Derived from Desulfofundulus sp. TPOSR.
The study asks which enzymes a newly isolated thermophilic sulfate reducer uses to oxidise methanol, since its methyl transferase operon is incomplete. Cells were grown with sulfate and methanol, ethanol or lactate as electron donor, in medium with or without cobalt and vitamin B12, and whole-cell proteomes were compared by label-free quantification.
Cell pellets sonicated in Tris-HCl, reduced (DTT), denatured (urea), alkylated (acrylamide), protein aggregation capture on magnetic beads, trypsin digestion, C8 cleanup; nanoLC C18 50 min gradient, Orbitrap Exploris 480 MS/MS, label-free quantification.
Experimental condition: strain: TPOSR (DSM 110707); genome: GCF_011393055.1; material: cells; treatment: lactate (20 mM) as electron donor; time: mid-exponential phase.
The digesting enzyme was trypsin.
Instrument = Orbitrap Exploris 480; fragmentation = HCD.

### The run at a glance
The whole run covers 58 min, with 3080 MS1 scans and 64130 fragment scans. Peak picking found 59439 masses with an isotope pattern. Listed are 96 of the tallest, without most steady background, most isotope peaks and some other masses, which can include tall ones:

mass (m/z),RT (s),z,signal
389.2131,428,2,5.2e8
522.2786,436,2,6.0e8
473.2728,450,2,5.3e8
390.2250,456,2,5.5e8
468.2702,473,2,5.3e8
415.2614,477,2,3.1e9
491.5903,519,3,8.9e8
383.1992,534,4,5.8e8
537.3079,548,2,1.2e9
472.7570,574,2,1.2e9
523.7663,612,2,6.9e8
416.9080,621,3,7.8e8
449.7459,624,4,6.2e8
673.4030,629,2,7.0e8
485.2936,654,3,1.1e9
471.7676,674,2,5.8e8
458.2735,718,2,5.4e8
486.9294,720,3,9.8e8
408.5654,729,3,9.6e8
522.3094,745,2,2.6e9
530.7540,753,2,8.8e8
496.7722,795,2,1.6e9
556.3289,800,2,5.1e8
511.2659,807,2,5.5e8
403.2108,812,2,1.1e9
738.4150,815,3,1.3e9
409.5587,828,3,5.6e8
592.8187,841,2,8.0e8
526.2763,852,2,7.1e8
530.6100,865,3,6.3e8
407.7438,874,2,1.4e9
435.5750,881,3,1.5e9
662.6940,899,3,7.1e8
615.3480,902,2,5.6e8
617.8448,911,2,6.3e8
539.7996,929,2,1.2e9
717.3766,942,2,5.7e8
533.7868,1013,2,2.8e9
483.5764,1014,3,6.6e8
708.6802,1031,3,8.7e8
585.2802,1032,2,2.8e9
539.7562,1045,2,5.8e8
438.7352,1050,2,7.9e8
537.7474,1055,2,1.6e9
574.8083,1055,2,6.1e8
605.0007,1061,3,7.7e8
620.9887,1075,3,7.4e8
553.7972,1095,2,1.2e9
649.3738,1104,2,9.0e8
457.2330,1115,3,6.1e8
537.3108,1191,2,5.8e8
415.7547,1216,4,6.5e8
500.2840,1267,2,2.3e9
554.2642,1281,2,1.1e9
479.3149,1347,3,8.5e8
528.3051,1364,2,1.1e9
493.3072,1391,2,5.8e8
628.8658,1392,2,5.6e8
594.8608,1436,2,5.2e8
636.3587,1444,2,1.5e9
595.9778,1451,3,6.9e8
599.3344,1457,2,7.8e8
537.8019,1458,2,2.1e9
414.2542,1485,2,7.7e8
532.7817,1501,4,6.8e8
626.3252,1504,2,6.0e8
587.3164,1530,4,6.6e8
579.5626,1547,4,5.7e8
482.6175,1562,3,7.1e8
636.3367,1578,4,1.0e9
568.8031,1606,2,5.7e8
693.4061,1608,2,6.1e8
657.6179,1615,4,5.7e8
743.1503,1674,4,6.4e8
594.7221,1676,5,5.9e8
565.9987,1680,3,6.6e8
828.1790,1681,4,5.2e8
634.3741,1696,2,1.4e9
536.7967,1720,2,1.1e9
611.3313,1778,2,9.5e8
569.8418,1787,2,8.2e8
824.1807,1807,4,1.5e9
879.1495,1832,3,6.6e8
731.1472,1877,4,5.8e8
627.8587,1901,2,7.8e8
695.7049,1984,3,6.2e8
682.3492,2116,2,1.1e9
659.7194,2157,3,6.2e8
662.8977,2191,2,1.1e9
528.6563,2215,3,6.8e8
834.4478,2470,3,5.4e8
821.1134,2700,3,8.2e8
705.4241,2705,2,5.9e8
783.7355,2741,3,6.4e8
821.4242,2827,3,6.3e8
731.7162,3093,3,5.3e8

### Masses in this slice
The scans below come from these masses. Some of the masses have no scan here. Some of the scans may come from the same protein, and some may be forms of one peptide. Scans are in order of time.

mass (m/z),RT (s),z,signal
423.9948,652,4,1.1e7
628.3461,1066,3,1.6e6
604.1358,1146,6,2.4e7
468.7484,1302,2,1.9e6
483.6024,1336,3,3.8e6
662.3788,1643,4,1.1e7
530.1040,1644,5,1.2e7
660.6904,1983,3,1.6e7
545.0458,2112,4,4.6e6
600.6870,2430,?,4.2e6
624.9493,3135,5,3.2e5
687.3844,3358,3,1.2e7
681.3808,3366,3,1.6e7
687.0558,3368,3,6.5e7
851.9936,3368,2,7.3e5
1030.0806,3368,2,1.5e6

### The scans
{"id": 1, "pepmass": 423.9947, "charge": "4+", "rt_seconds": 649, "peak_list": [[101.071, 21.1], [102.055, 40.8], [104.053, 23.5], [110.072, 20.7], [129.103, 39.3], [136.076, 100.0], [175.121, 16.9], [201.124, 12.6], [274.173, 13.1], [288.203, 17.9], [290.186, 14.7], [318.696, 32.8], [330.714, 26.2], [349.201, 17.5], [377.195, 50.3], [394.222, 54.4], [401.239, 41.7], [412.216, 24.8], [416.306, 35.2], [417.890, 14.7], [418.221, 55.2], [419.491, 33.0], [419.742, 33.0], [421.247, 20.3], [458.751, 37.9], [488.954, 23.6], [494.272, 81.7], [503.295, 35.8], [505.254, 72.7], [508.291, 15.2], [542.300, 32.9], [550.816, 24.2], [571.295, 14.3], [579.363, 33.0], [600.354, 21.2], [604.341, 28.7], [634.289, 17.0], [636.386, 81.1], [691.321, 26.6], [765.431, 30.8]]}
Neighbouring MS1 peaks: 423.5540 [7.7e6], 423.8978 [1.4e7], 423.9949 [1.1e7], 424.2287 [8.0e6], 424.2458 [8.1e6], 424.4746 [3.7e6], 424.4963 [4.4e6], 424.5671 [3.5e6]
Interpretation: EVHKVLADQTQIRR
Posterior probability: 0.90
Source protein: CO-methylating acetyl-CoA synthase corrinoid iron-sulfur protein large subunit (SAMN02745219_00979, A0A1M6DNA6, Desulfofundulus thermosubterraneus)
Interpreted peaks: Q immonium at 101.071, a1 at 102.055, H immonium at 110.072, y1 at 175.121, a2 at 201.124, y6++ at 401.239, precursor-H2O++++ at 419.491, precursor-NH3++++ at 419.742, y7++ at 458.751, y12+++ at 488.954, b4 at 494.272, y9-NH3++ at 542.300, y9++ at 550.816, y10++ at 600.354
Likely interfering peptide: RGYQEGYLRK, 3+, precursor 423.90. Ions: b3 at 377.195, b4 at 505.254, y4 at 579.363, y5 at 636.386, b6 at 691.321, y6 at 765.431

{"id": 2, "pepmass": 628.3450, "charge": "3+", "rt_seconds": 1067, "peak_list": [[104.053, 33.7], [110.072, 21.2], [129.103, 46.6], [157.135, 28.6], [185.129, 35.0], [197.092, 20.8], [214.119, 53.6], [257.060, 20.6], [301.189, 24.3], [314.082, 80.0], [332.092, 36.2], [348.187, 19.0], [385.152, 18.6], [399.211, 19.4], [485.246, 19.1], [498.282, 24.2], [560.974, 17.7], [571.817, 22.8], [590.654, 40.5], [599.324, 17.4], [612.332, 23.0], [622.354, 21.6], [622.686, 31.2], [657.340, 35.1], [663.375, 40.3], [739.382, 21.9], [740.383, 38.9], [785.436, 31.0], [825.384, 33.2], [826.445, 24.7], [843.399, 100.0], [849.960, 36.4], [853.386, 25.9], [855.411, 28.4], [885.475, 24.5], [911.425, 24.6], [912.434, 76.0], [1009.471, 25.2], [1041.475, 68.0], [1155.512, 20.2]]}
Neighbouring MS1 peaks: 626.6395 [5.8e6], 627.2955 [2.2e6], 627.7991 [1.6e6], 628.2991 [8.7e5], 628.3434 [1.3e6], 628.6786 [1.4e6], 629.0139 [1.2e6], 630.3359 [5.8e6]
Interpretation: IAEMLKNSGIAEKVSHR
Posterior probability: 0.99
Source protein: CO-methylating acetyl-CoA synthase corrinoid iron-sulfur protein large subunit (SAMN02745219_00979, A0A1M6DNA6, Desulfofundulus thermosubterraneus)
Interpreted peaks: M immonium at 104.053, H immonium at 110.072, a2 at 157.135, b2 at 185.129, y3 at 399.211, y4 at 498.282, y16+++ at 590.654, y11++ at 599.324, precursor-H2O+++ at 622.354, precursor-H2O+++ isotope at 622.686, y12++ at 663.375, y14++ at 785.436, y7 at 826.445, y15++ at 849.960, y16++ at 885.475

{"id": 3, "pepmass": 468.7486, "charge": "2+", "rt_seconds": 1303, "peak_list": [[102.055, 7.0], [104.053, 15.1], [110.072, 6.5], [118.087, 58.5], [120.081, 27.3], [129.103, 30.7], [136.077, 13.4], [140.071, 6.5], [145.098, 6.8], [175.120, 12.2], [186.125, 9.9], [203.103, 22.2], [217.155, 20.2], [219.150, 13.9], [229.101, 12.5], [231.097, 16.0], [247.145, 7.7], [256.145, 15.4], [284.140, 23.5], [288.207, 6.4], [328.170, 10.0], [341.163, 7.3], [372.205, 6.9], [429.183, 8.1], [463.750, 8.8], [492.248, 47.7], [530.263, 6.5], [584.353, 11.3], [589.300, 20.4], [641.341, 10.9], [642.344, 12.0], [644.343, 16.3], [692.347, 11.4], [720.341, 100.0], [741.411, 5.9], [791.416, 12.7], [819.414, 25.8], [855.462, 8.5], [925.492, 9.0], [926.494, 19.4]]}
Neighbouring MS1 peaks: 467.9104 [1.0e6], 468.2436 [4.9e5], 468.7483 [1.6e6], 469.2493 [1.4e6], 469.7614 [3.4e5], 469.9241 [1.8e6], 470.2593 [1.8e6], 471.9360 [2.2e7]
Interpretation: KYEAPMVV
Posterior probability: 0.95
Source protein: CO-methylating acetyl-CoA synthase corrinoid iron-sulfur protein large subunit (SAMN02745219_00979, A0A1M6DNA6, Desulfofundulus thermosubterraneus)
Interpreted peaks: E immonium at 102.055, M immonium at 104.053, y1 at 118.087, Y immonium at 136.077, y2 at 217.155, int PM at 229.101, int PMV at 328.170, int EAPM at 429.183, b4 at 492.248, b5 at 589.300, a6 at 692.347, b6 at 720.341, a7 at 791.416, b7 at 819.414

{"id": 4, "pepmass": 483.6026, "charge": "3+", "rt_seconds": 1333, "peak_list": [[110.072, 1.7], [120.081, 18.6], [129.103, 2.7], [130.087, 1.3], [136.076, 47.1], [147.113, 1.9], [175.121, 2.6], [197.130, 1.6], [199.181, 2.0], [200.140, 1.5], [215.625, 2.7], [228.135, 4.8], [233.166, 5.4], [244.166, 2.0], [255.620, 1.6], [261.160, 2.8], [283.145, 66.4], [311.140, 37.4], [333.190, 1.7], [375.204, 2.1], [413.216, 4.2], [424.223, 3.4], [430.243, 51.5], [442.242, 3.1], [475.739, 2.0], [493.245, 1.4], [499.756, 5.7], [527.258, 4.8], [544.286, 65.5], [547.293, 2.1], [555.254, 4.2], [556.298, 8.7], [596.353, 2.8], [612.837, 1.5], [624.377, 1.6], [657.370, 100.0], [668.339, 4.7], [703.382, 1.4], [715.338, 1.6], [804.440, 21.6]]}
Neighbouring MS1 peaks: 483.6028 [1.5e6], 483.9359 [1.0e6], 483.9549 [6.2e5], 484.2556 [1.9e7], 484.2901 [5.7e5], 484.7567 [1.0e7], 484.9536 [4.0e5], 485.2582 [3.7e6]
Interpretation: [Gln->pyro-Glu]-QLILDSGAREVHK
Posterior probability: 0.90
Source protein: CO-methylating acetyl-CoA synthase corrinoid iron-sulfur protein large subunit (SAMN02745219_00979, A0A1M6DNA6, Desulfofundulus thermosubterraneus)
Interpreted peaks: H immonium at 110.072, y1-H2O at 129.103, y1-NH3 at 130.087, y1 at 147.113, a2 at 197.130, y8++ at 442.242, y9++ at 499.756, y10-H2O++ at 547.293, y10++ at 556.298, y11++ at 612.837
Likely interfering peptide: YFINPTGR, 2+, precursor 484.26. Ions: y1 at 175.121, b2 at 311.140, y3 at 333.190, b3 at 424.223, y4 at 430.243, y5 at 544.286, y6 at 657.370, y7 at 804.440

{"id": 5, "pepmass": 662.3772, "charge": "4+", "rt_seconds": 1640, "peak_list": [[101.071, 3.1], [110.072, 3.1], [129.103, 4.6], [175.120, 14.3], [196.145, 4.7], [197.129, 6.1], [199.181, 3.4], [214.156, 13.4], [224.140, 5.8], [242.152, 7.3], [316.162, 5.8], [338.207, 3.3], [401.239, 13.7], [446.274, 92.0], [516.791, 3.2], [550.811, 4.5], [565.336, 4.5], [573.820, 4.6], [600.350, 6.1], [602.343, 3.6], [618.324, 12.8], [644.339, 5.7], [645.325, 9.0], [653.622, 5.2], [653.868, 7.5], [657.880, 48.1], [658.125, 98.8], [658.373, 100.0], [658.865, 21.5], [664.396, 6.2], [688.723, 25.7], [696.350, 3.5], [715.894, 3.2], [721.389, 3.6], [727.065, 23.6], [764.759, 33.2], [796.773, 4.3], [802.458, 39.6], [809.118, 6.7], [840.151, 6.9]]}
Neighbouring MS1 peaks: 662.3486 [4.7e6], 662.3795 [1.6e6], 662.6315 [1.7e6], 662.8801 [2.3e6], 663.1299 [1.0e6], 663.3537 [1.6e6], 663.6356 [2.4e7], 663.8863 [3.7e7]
Compared with scan 1, this peptide measures about 953.53 Da heavier. Shared peaks include scan 1's y1, y6++, y9++ and y10++.
Interpretation: QLILDSGAREVHKVLADQTQIRR
Posterior probability: 0.90
Source protein: CO-methylating acetyl-CoA synthase corrinoid iron-sulfur protein large subunit (SAMN02745219_00979, A0A1M6DNA6, Desulfofundulus thermosubterraneus)
Interpreted peaks: a1 at 101.071, H immonium at 110.072, y1 at 175.120, a2 at 214.156, b2-H2O at 224.140, b2 at 242.152, b3-NH3 at 338.207, y6++ at 401.239, y9++ at 550.811, b5-H2O at 565.336, y20++++ at 573.820, y10++ at 600.350, precursor-H2O++++ at 657.880, precursor-NH3++++ at 658.125, precursor-NH3++++ isotope at 658.373, y11++ at 664.396, y18+++ at 688.723, b13-NH3++ at 715.894, y19+++ at 727.065, y20+++ at 764.759, y21+++ at 802.458, y22+++ at 840.151

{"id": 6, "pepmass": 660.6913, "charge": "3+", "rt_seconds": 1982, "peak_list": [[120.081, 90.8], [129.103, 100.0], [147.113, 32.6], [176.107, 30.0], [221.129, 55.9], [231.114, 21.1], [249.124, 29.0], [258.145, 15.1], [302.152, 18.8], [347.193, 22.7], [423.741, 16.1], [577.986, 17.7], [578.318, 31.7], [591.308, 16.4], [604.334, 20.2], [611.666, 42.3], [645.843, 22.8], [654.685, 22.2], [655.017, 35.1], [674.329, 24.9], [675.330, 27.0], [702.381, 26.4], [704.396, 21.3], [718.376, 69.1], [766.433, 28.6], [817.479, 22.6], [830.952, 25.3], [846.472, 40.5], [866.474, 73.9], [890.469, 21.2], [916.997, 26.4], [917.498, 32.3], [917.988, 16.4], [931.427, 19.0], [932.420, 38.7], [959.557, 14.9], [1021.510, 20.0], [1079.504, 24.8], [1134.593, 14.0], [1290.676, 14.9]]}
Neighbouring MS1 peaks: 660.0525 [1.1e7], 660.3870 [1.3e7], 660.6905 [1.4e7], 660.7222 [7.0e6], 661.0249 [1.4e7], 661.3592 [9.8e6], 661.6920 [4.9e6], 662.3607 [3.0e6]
Interpretation: FTAEKIAEMLKNSGIAEK
Posterior probability: 0.99
Source protein: CO-methylating acetyl-CoA synthase corrinoid iron-sulfur protein large subunit (SAMN02745219_00979, A0A1M6DNA6, Desulfofundulus thermosubterraneus)
Interpreted peaks: F immonium at 120.081, y1-H2O at 129.103, y1 at 147.113, a2 at 221.129, b2-H2O at 231.114, b2 at 249.124, y2-H2O at 258.145, b3-H2O at 302.152, y3 at 347.193, y8++ at 423.741, y16+++ at 577.986, y16+++ isotope at 578.318, y6 at 604.334, y17+++ at 611.666, y12++ at 645.843, precursor-H2O+++ at 654.685, precursor-NH3+++ at 655.017, y13++ at 702.381, y7 at 718.376, y14++ at 766.433, y15++ at 830.952, y8 at 846.472, y16++ at 866.474, b8 at 890.469, y17++ at 916.997, y17++ isotope at 917.498, y9 at 959.557, b9 at 1021.510, b10 at 1134.593, y12 at 1290.676

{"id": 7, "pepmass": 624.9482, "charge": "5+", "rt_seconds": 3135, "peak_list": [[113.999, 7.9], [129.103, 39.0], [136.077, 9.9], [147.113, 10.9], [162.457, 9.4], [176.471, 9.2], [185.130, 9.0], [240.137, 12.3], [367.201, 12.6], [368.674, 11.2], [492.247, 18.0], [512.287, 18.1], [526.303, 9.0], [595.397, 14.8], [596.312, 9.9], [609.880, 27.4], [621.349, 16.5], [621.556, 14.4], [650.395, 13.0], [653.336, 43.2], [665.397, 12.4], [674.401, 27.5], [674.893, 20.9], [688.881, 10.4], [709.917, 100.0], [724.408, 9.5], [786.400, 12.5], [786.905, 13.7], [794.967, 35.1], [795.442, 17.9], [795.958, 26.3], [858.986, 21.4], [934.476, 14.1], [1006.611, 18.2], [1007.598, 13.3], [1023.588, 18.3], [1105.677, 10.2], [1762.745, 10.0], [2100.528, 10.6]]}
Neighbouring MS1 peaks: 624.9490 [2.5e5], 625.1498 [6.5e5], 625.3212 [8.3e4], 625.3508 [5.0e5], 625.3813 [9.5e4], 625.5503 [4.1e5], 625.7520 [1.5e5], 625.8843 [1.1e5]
Interpretation: KYEAPM[Oxidation]VVKGADLNGLAELVEKVVALGYK
Posterior probability: 0.90
Source protein: CO-methylating acetyl-CoA synthase corrinoid iron-sulfur protein large subunit (SAMN02745219_00979, A0A1M6DNA6, Desulfofundulus thermosubterraneus)
Interpreted peaks: y1-H2O at 129.103, Y immonium at 136.077, y1 at 147.113, int LA at 185.130, y3 at 367.201, b6++ at 368.674, b4 at 492.247, y11++ at 609.880, precursor-H2O^5 at 621.349, precursor-NH3^5 at 621.556, y6 at 650.395, b12++ at 653.336, y12-H2O++ at 665.397, y12++ at 674.401, y13++ at 709.917, b15-H2O++ at 786.400, b15-NH3++ at 786.905, y15++ at 794.967, b8 at 934.476, y9 at 1006.611, y10 at 1105.677

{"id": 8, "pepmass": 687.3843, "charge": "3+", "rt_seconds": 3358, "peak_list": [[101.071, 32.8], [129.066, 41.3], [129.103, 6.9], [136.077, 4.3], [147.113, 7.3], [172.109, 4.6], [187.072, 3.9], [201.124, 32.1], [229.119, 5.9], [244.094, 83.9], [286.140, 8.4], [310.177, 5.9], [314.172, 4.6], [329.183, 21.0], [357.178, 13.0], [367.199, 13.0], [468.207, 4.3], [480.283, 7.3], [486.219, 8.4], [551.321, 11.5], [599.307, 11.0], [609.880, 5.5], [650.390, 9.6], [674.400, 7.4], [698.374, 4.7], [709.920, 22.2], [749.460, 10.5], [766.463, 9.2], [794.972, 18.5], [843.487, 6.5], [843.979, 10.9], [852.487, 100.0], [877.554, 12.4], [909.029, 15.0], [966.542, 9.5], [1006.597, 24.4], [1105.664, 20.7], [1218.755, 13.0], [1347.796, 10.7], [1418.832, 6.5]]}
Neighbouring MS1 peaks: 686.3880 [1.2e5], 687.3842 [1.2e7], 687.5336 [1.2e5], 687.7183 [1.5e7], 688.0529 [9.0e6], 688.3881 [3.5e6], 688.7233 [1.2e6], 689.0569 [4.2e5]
Compared with scan 7, the neutral mass is about 1060.57 Da lighter. Shared peaks include that scan's y3, y6, y9, y10, y11++, y12++, y13++ and y15++.
Interpretation: GADLN[Deamidated]GLAELVEKVVALGYK
Posterior probability: 0.99
Source protein: CO-methylating acetyl-CoA synthase corrinoid iron-sulfur protein large subunit (SAMN02745219_00979, A0A1M6DNA6, Desulfofundulus thermosubterraneus)
Interpreted peaks: a2 at 101.071, b2 at 129.066, y1-H2O at 129.103, Y immonium at 136.077, y1 at 147.113, int AD at 187.072, int DL-CO at 201.124, int DL at 229.119, b3 at 244.094, int LN[Deamidated]G at 286.140, y2 at 310.177, int LAE at 314.172, a4 at 329.183, b4 at 357.178, y3 at 367.199, y4 at 480.283, y5 at 551.321, y11++ at 609.880, y6 at 650.390, y12++ at 674.400, y13++ at 709.920, y7 at 749.460, y14++ at 766.463, y15++ at 794.972, y16-H2O++ at 843.487, y16-NH3++ at 843.979, y16++ at 852.487, y8 at 877.554, y17++ at 909.029, y18++ at 966.542, y9 at 1006.597, y10 at 1105.664, y11 at 1218.755, y12 at 1347.796, y13 at 1418.832

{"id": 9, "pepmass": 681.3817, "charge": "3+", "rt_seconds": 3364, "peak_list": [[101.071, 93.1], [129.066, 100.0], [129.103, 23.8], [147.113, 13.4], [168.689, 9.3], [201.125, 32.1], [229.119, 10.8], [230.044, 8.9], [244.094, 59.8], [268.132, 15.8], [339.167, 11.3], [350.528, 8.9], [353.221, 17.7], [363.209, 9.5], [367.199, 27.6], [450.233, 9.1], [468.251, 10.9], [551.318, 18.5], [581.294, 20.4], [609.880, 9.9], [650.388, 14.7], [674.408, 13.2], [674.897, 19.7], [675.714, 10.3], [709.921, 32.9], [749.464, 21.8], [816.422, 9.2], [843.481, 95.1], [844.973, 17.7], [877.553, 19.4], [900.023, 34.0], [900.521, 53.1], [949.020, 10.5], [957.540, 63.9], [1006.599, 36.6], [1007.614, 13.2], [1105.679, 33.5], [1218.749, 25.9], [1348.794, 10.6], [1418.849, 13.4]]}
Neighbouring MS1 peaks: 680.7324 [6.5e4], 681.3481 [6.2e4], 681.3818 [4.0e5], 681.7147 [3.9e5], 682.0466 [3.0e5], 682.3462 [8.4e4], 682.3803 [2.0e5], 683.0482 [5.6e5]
Against scan 8, the neutral mass is about 18.01 Da lighter. Recurring here: scan 8's y8, y9, y10, y11, y11++, y12++, y13 and y13++. Shifted by that mass, divided by the ion's charge: scan 8's y16++ to 843.481, y17++ to 900.023, y18++ to 957.540.
Interpretation: GADLN[Ammonia-loss]GLAELVEKVVALGYK
Posterior probability: 0.70
Source protein: CO-methylating acetyl-CoA synthase corrinoid iron-sulfur protein large subunit (SAMN02745219_00979, A0A1M6DNA6, Desulfofundulus thermosubterraneus), if the peptide is right
Interpreted peaks: a2 at 101.071, b2 at 129.066, y1-H2O at 129.103, y1 at 147.113, int DL-CO at 201.125, int DL at 229.119, b3 at 244.094, int LN[Ammonia-loss]G at 268.132, b4-H2O at 339.167, y3 at 367.199, y5 at 551.318, y11++ at 609.880, y6 at 650.388, y12++ at 674.408, precursor-NH3+++ at 675.714, y13++ at 709.921, y7 at 749.464, y16++ at 843.481, y8 at 877.553, y17++ at 900.023, y17++ isotope at 900.521, y18-NH3++ at 949.020, y18++ at 957.540, y9 at 1006.599, y10 at 1105.679, y11 at 1218.749, y13 at 1418.849

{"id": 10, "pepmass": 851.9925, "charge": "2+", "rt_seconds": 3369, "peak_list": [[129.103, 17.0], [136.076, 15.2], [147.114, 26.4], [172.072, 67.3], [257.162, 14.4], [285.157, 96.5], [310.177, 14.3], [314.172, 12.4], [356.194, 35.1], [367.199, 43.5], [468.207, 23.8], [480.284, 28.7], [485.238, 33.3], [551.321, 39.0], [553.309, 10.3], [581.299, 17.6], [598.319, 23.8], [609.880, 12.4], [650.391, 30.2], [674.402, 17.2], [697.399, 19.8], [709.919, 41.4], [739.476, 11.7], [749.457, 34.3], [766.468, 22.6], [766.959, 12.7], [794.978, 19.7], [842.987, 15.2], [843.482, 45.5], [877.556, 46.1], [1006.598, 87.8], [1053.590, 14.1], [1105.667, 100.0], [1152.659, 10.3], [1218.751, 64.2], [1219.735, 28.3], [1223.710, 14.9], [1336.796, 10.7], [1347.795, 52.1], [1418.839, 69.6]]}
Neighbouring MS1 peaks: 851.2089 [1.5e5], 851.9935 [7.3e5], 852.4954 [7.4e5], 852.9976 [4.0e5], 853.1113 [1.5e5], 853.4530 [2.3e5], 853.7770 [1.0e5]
Compared with scan 8, the neutral mass is about 357.16 Da lighter. Recurring here: that scan's y11, y11++, y12, y12++, y13, y13++, y14++ and y15++.
Interpretation: NGLAELVEKVVALGYK
Posterior probability: 0.99
Source protein: CO-methylating acetyl-CoA synthase corrinoid iron-sulfur protein large subunit (SAMN02745219_00979, A0A1M6DNA6, Desulfofundulus thermosubterraneus)
Interpreted peaks: y1-H2O at 129.103, Y immonium at 136.076, y1 at 147.114, b2 at 172.072, a3 at 257.162, b3 at 285.157, y2 at 310.177, int LAE at 314.172, b4 at 356.194, y3 at 367.199, b5-NH3 at 468.207, y4 at 480.284, b5 at 485.238, y5 at 551.321, b6-NH3 at 581.299, b6 at 598.319, y11++ at 609.880, y6 at 650.391, y12++ at 674.402, b7 at 697.399, y13++ at 709.919, y7 at 749.457, y14++ at 766.468, y15++ at 794.978, precursor-H2O++ at 842.987, precursor-NH3++ at 843.482, y8 at 877.556, y9 at 1006.598, b10 at 1053.590, y10 at 1105.667, b11 at 1152.659, y11 at 1218.751, b12 at 1223.710, b13 at 1336.796, y12 at 1347.795, y13 at 1418.839

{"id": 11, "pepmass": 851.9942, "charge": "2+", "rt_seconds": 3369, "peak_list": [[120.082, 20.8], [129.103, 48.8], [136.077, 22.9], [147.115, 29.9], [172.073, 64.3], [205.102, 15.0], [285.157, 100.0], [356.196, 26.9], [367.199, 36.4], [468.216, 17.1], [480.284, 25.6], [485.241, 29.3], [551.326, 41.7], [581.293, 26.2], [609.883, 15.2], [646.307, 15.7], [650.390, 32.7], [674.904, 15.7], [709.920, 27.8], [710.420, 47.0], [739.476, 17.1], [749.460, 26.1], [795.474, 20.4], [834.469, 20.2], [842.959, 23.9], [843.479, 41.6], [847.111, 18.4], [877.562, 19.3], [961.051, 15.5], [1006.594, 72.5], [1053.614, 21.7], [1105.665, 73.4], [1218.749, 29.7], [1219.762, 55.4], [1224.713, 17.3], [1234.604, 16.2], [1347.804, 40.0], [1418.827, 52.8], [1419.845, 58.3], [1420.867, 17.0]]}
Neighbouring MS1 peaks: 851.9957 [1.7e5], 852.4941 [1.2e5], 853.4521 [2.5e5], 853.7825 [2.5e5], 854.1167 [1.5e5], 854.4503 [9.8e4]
Same precursor as scan 10 and at about the same time. Shared peaks include that scan's y8, y9, y10, y11, y11++, y12, y13 and y13++.
Interpretation: NGLAELVEKVVALGYK
Posterior probability: 0.99
Source protein: CO-methylating acetyl-CoA synthase corrinoid iron-sulfur protein large subunit (SAMN02745219_00979, A0A1M6DNA6, Desulfofundulus thermosubterraneus)
Interpreted peaks: y1-H2O at 129.103, Y immonium at 136.077, y1 at 147.115, b2 at 172.073, b3 at 285.157, b4 at 356.196, y3 at 367.199, b5-NH3 at 468.216, y4 at 480.284, b5 at 485.241, y5 at 551.326, b6-NH3 at 581.293, y11++ at 609.883, y6 at 650.390, y13++ at 709.920, y13++ isotope at 710.420, y7 at 749.460, precursor-NH3++ at 843.479, y8 at 877.562, y9 at 1006.594, b10 at 1053.614, y10 at 1105.665, y11 at 1218.749, y12 at 1347.804, y13 at 1418.827

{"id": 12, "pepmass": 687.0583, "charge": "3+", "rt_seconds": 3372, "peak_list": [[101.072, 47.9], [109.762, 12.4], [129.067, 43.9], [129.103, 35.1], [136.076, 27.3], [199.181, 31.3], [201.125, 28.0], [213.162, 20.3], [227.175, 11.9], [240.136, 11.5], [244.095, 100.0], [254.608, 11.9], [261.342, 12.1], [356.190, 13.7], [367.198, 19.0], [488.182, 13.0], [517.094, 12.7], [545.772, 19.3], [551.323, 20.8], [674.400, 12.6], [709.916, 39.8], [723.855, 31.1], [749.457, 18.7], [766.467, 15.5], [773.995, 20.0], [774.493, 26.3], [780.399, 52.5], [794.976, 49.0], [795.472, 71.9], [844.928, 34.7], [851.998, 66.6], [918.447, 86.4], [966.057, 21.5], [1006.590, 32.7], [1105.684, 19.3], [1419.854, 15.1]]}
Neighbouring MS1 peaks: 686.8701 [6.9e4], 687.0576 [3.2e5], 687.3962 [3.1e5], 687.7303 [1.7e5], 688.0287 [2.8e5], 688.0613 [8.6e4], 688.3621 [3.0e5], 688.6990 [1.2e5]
Against scan 8, this peptide measures about 0.98 Da lighter. The peaks in common include scan 8's y5, y7, y9, y10, y12++, y13++, y14++ and y15++. Moved by the same mass, divided by the ion's charge: scan 8's y16++ to 851.998, y18++ to 966.057.
Interpretation: GADLNGLAELVEKVVALGYK
Posterior probability: 0.99
Source protein: CO-methylating acetyl-CoA synthase corrinoid iron-sulfur protein large subunit (SAMN02745219_00979, A0A1M6DNA6, Desulfofundulus thermosubterraneus)
Interpreted peaks: a2 at 101.072, b2 at 129.067, y1-H2O at 129.103, Y immonium at 136.076, int LV at 213.162, b3 at 244.095, y3 at 367.198, y5 at 551.323, y12++ at 674.400, y13++ at 709.916, y7 at 749.457, y14++ at 766.467, y15++ at 794.976, y15++ isotope at 795.472, y16++ at 851.998, y18++ at 966.057, y9 at 1006.590, y10 at 1105.684

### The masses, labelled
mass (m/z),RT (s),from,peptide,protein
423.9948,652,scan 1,EVHKVLADQTQIRR,CO-methylating acetyl-CoA synthase corrinoid iron-sulfur protein large subunit (A0A1M6DNA6)
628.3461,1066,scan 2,IAEMLKNSGIAEKVSHR,CO-methylating acetyl-CoA synthase corrinoid iron-sulfur protein large subunit (A0A1M6DNA6)
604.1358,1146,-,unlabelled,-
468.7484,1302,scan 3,KYEAPMVV,CO-methylating acetyl-CoA synthase corrinoid iron-sulfur protein large subunit (A0A1M6DNA6)
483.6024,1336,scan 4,[Gln->pyro-Glu]-QLILDSGAREVHK,CO-methylating acetyl-CoA synthase corrinoid iron-sulfur protein large subunit (A0A1M6DNA6)
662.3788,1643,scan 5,QLILDSGAREVHKVLADQTQIRR,CO-methylating acetyl-CoA synthase corrinoid iron-sulfur protein large subunit (A0A1M6DNA6)
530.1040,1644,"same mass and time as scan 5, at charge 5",QLILDSGAREVHKVLADQTQIRR,CO-methylating acetyl-CoA synthase corrinoid iron-sulfur protein large subunit (A0A1M6DNA6)
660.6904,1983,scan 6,FTAEKIAEMLKNSGIAEK,CO-methylating acetyl-CoA synthase corrinoid iron-sulfur protein large subunit (A0A1M6DNA6)
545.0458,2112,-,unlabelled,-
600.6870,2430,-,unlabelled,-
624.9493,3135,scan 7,KYEAPM[Oxidation]VVKGADLNGLAELVEKVVALGYK,CO-methylating acetyl-CoA synthase corrinoid iron-sulfur protein large subunit (A0A1M6DNA6)
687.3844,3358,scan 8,GADLN[Deamidated]GLAELVEKVVALGYK,CO-methylating acetyl-CoA synthase corrinoid iron-sulfur protein large subunit (A0A1M6DNA6)
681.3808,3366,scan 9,GADLN[Ammonia-loss]GLAELVEKVVALGYK (uncertain),"CO-methylating acetyl-CoA synthase corrinoid iron-sulfur protein large subunit (A0A1M6DNA6), if the peptide is right"
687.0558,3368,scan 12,GADLNGLAELVEKVVALGYK,CO-methylating acetyl-CoA synthase corrinoid iron-sulfur protein large subunit (A0A1M6DNA6)
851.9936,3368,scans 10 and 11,NGLAELVEKVVALGYK,CO-methylating acetyl-CoA synthase corrinoid iron-sulfur protein large subunit (A0A1M6DNA6)
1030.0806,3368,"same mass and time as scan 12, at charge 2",GADLNGLAELVEKVVALGYK,CO-methylating acetyl-CoA synthase corrinoid iron-sulfur protein large subunit (A0A1M6DNA6)

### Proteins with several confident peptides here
- Scans 1, 2, 3, 4, 5, 6, 7, 8, 10, 11 and 12: 9 peptides of CO-methylating acetyl-CoA synthase corrinoid iron-sulfur protein large subunit (SAMN02745219_00979, A0A1M6DNA6, Desulfofundulus thermosubterraneus). These scans cover residues 199-250 and 381-402 of its 445 residues. Scan 9 may belong here too.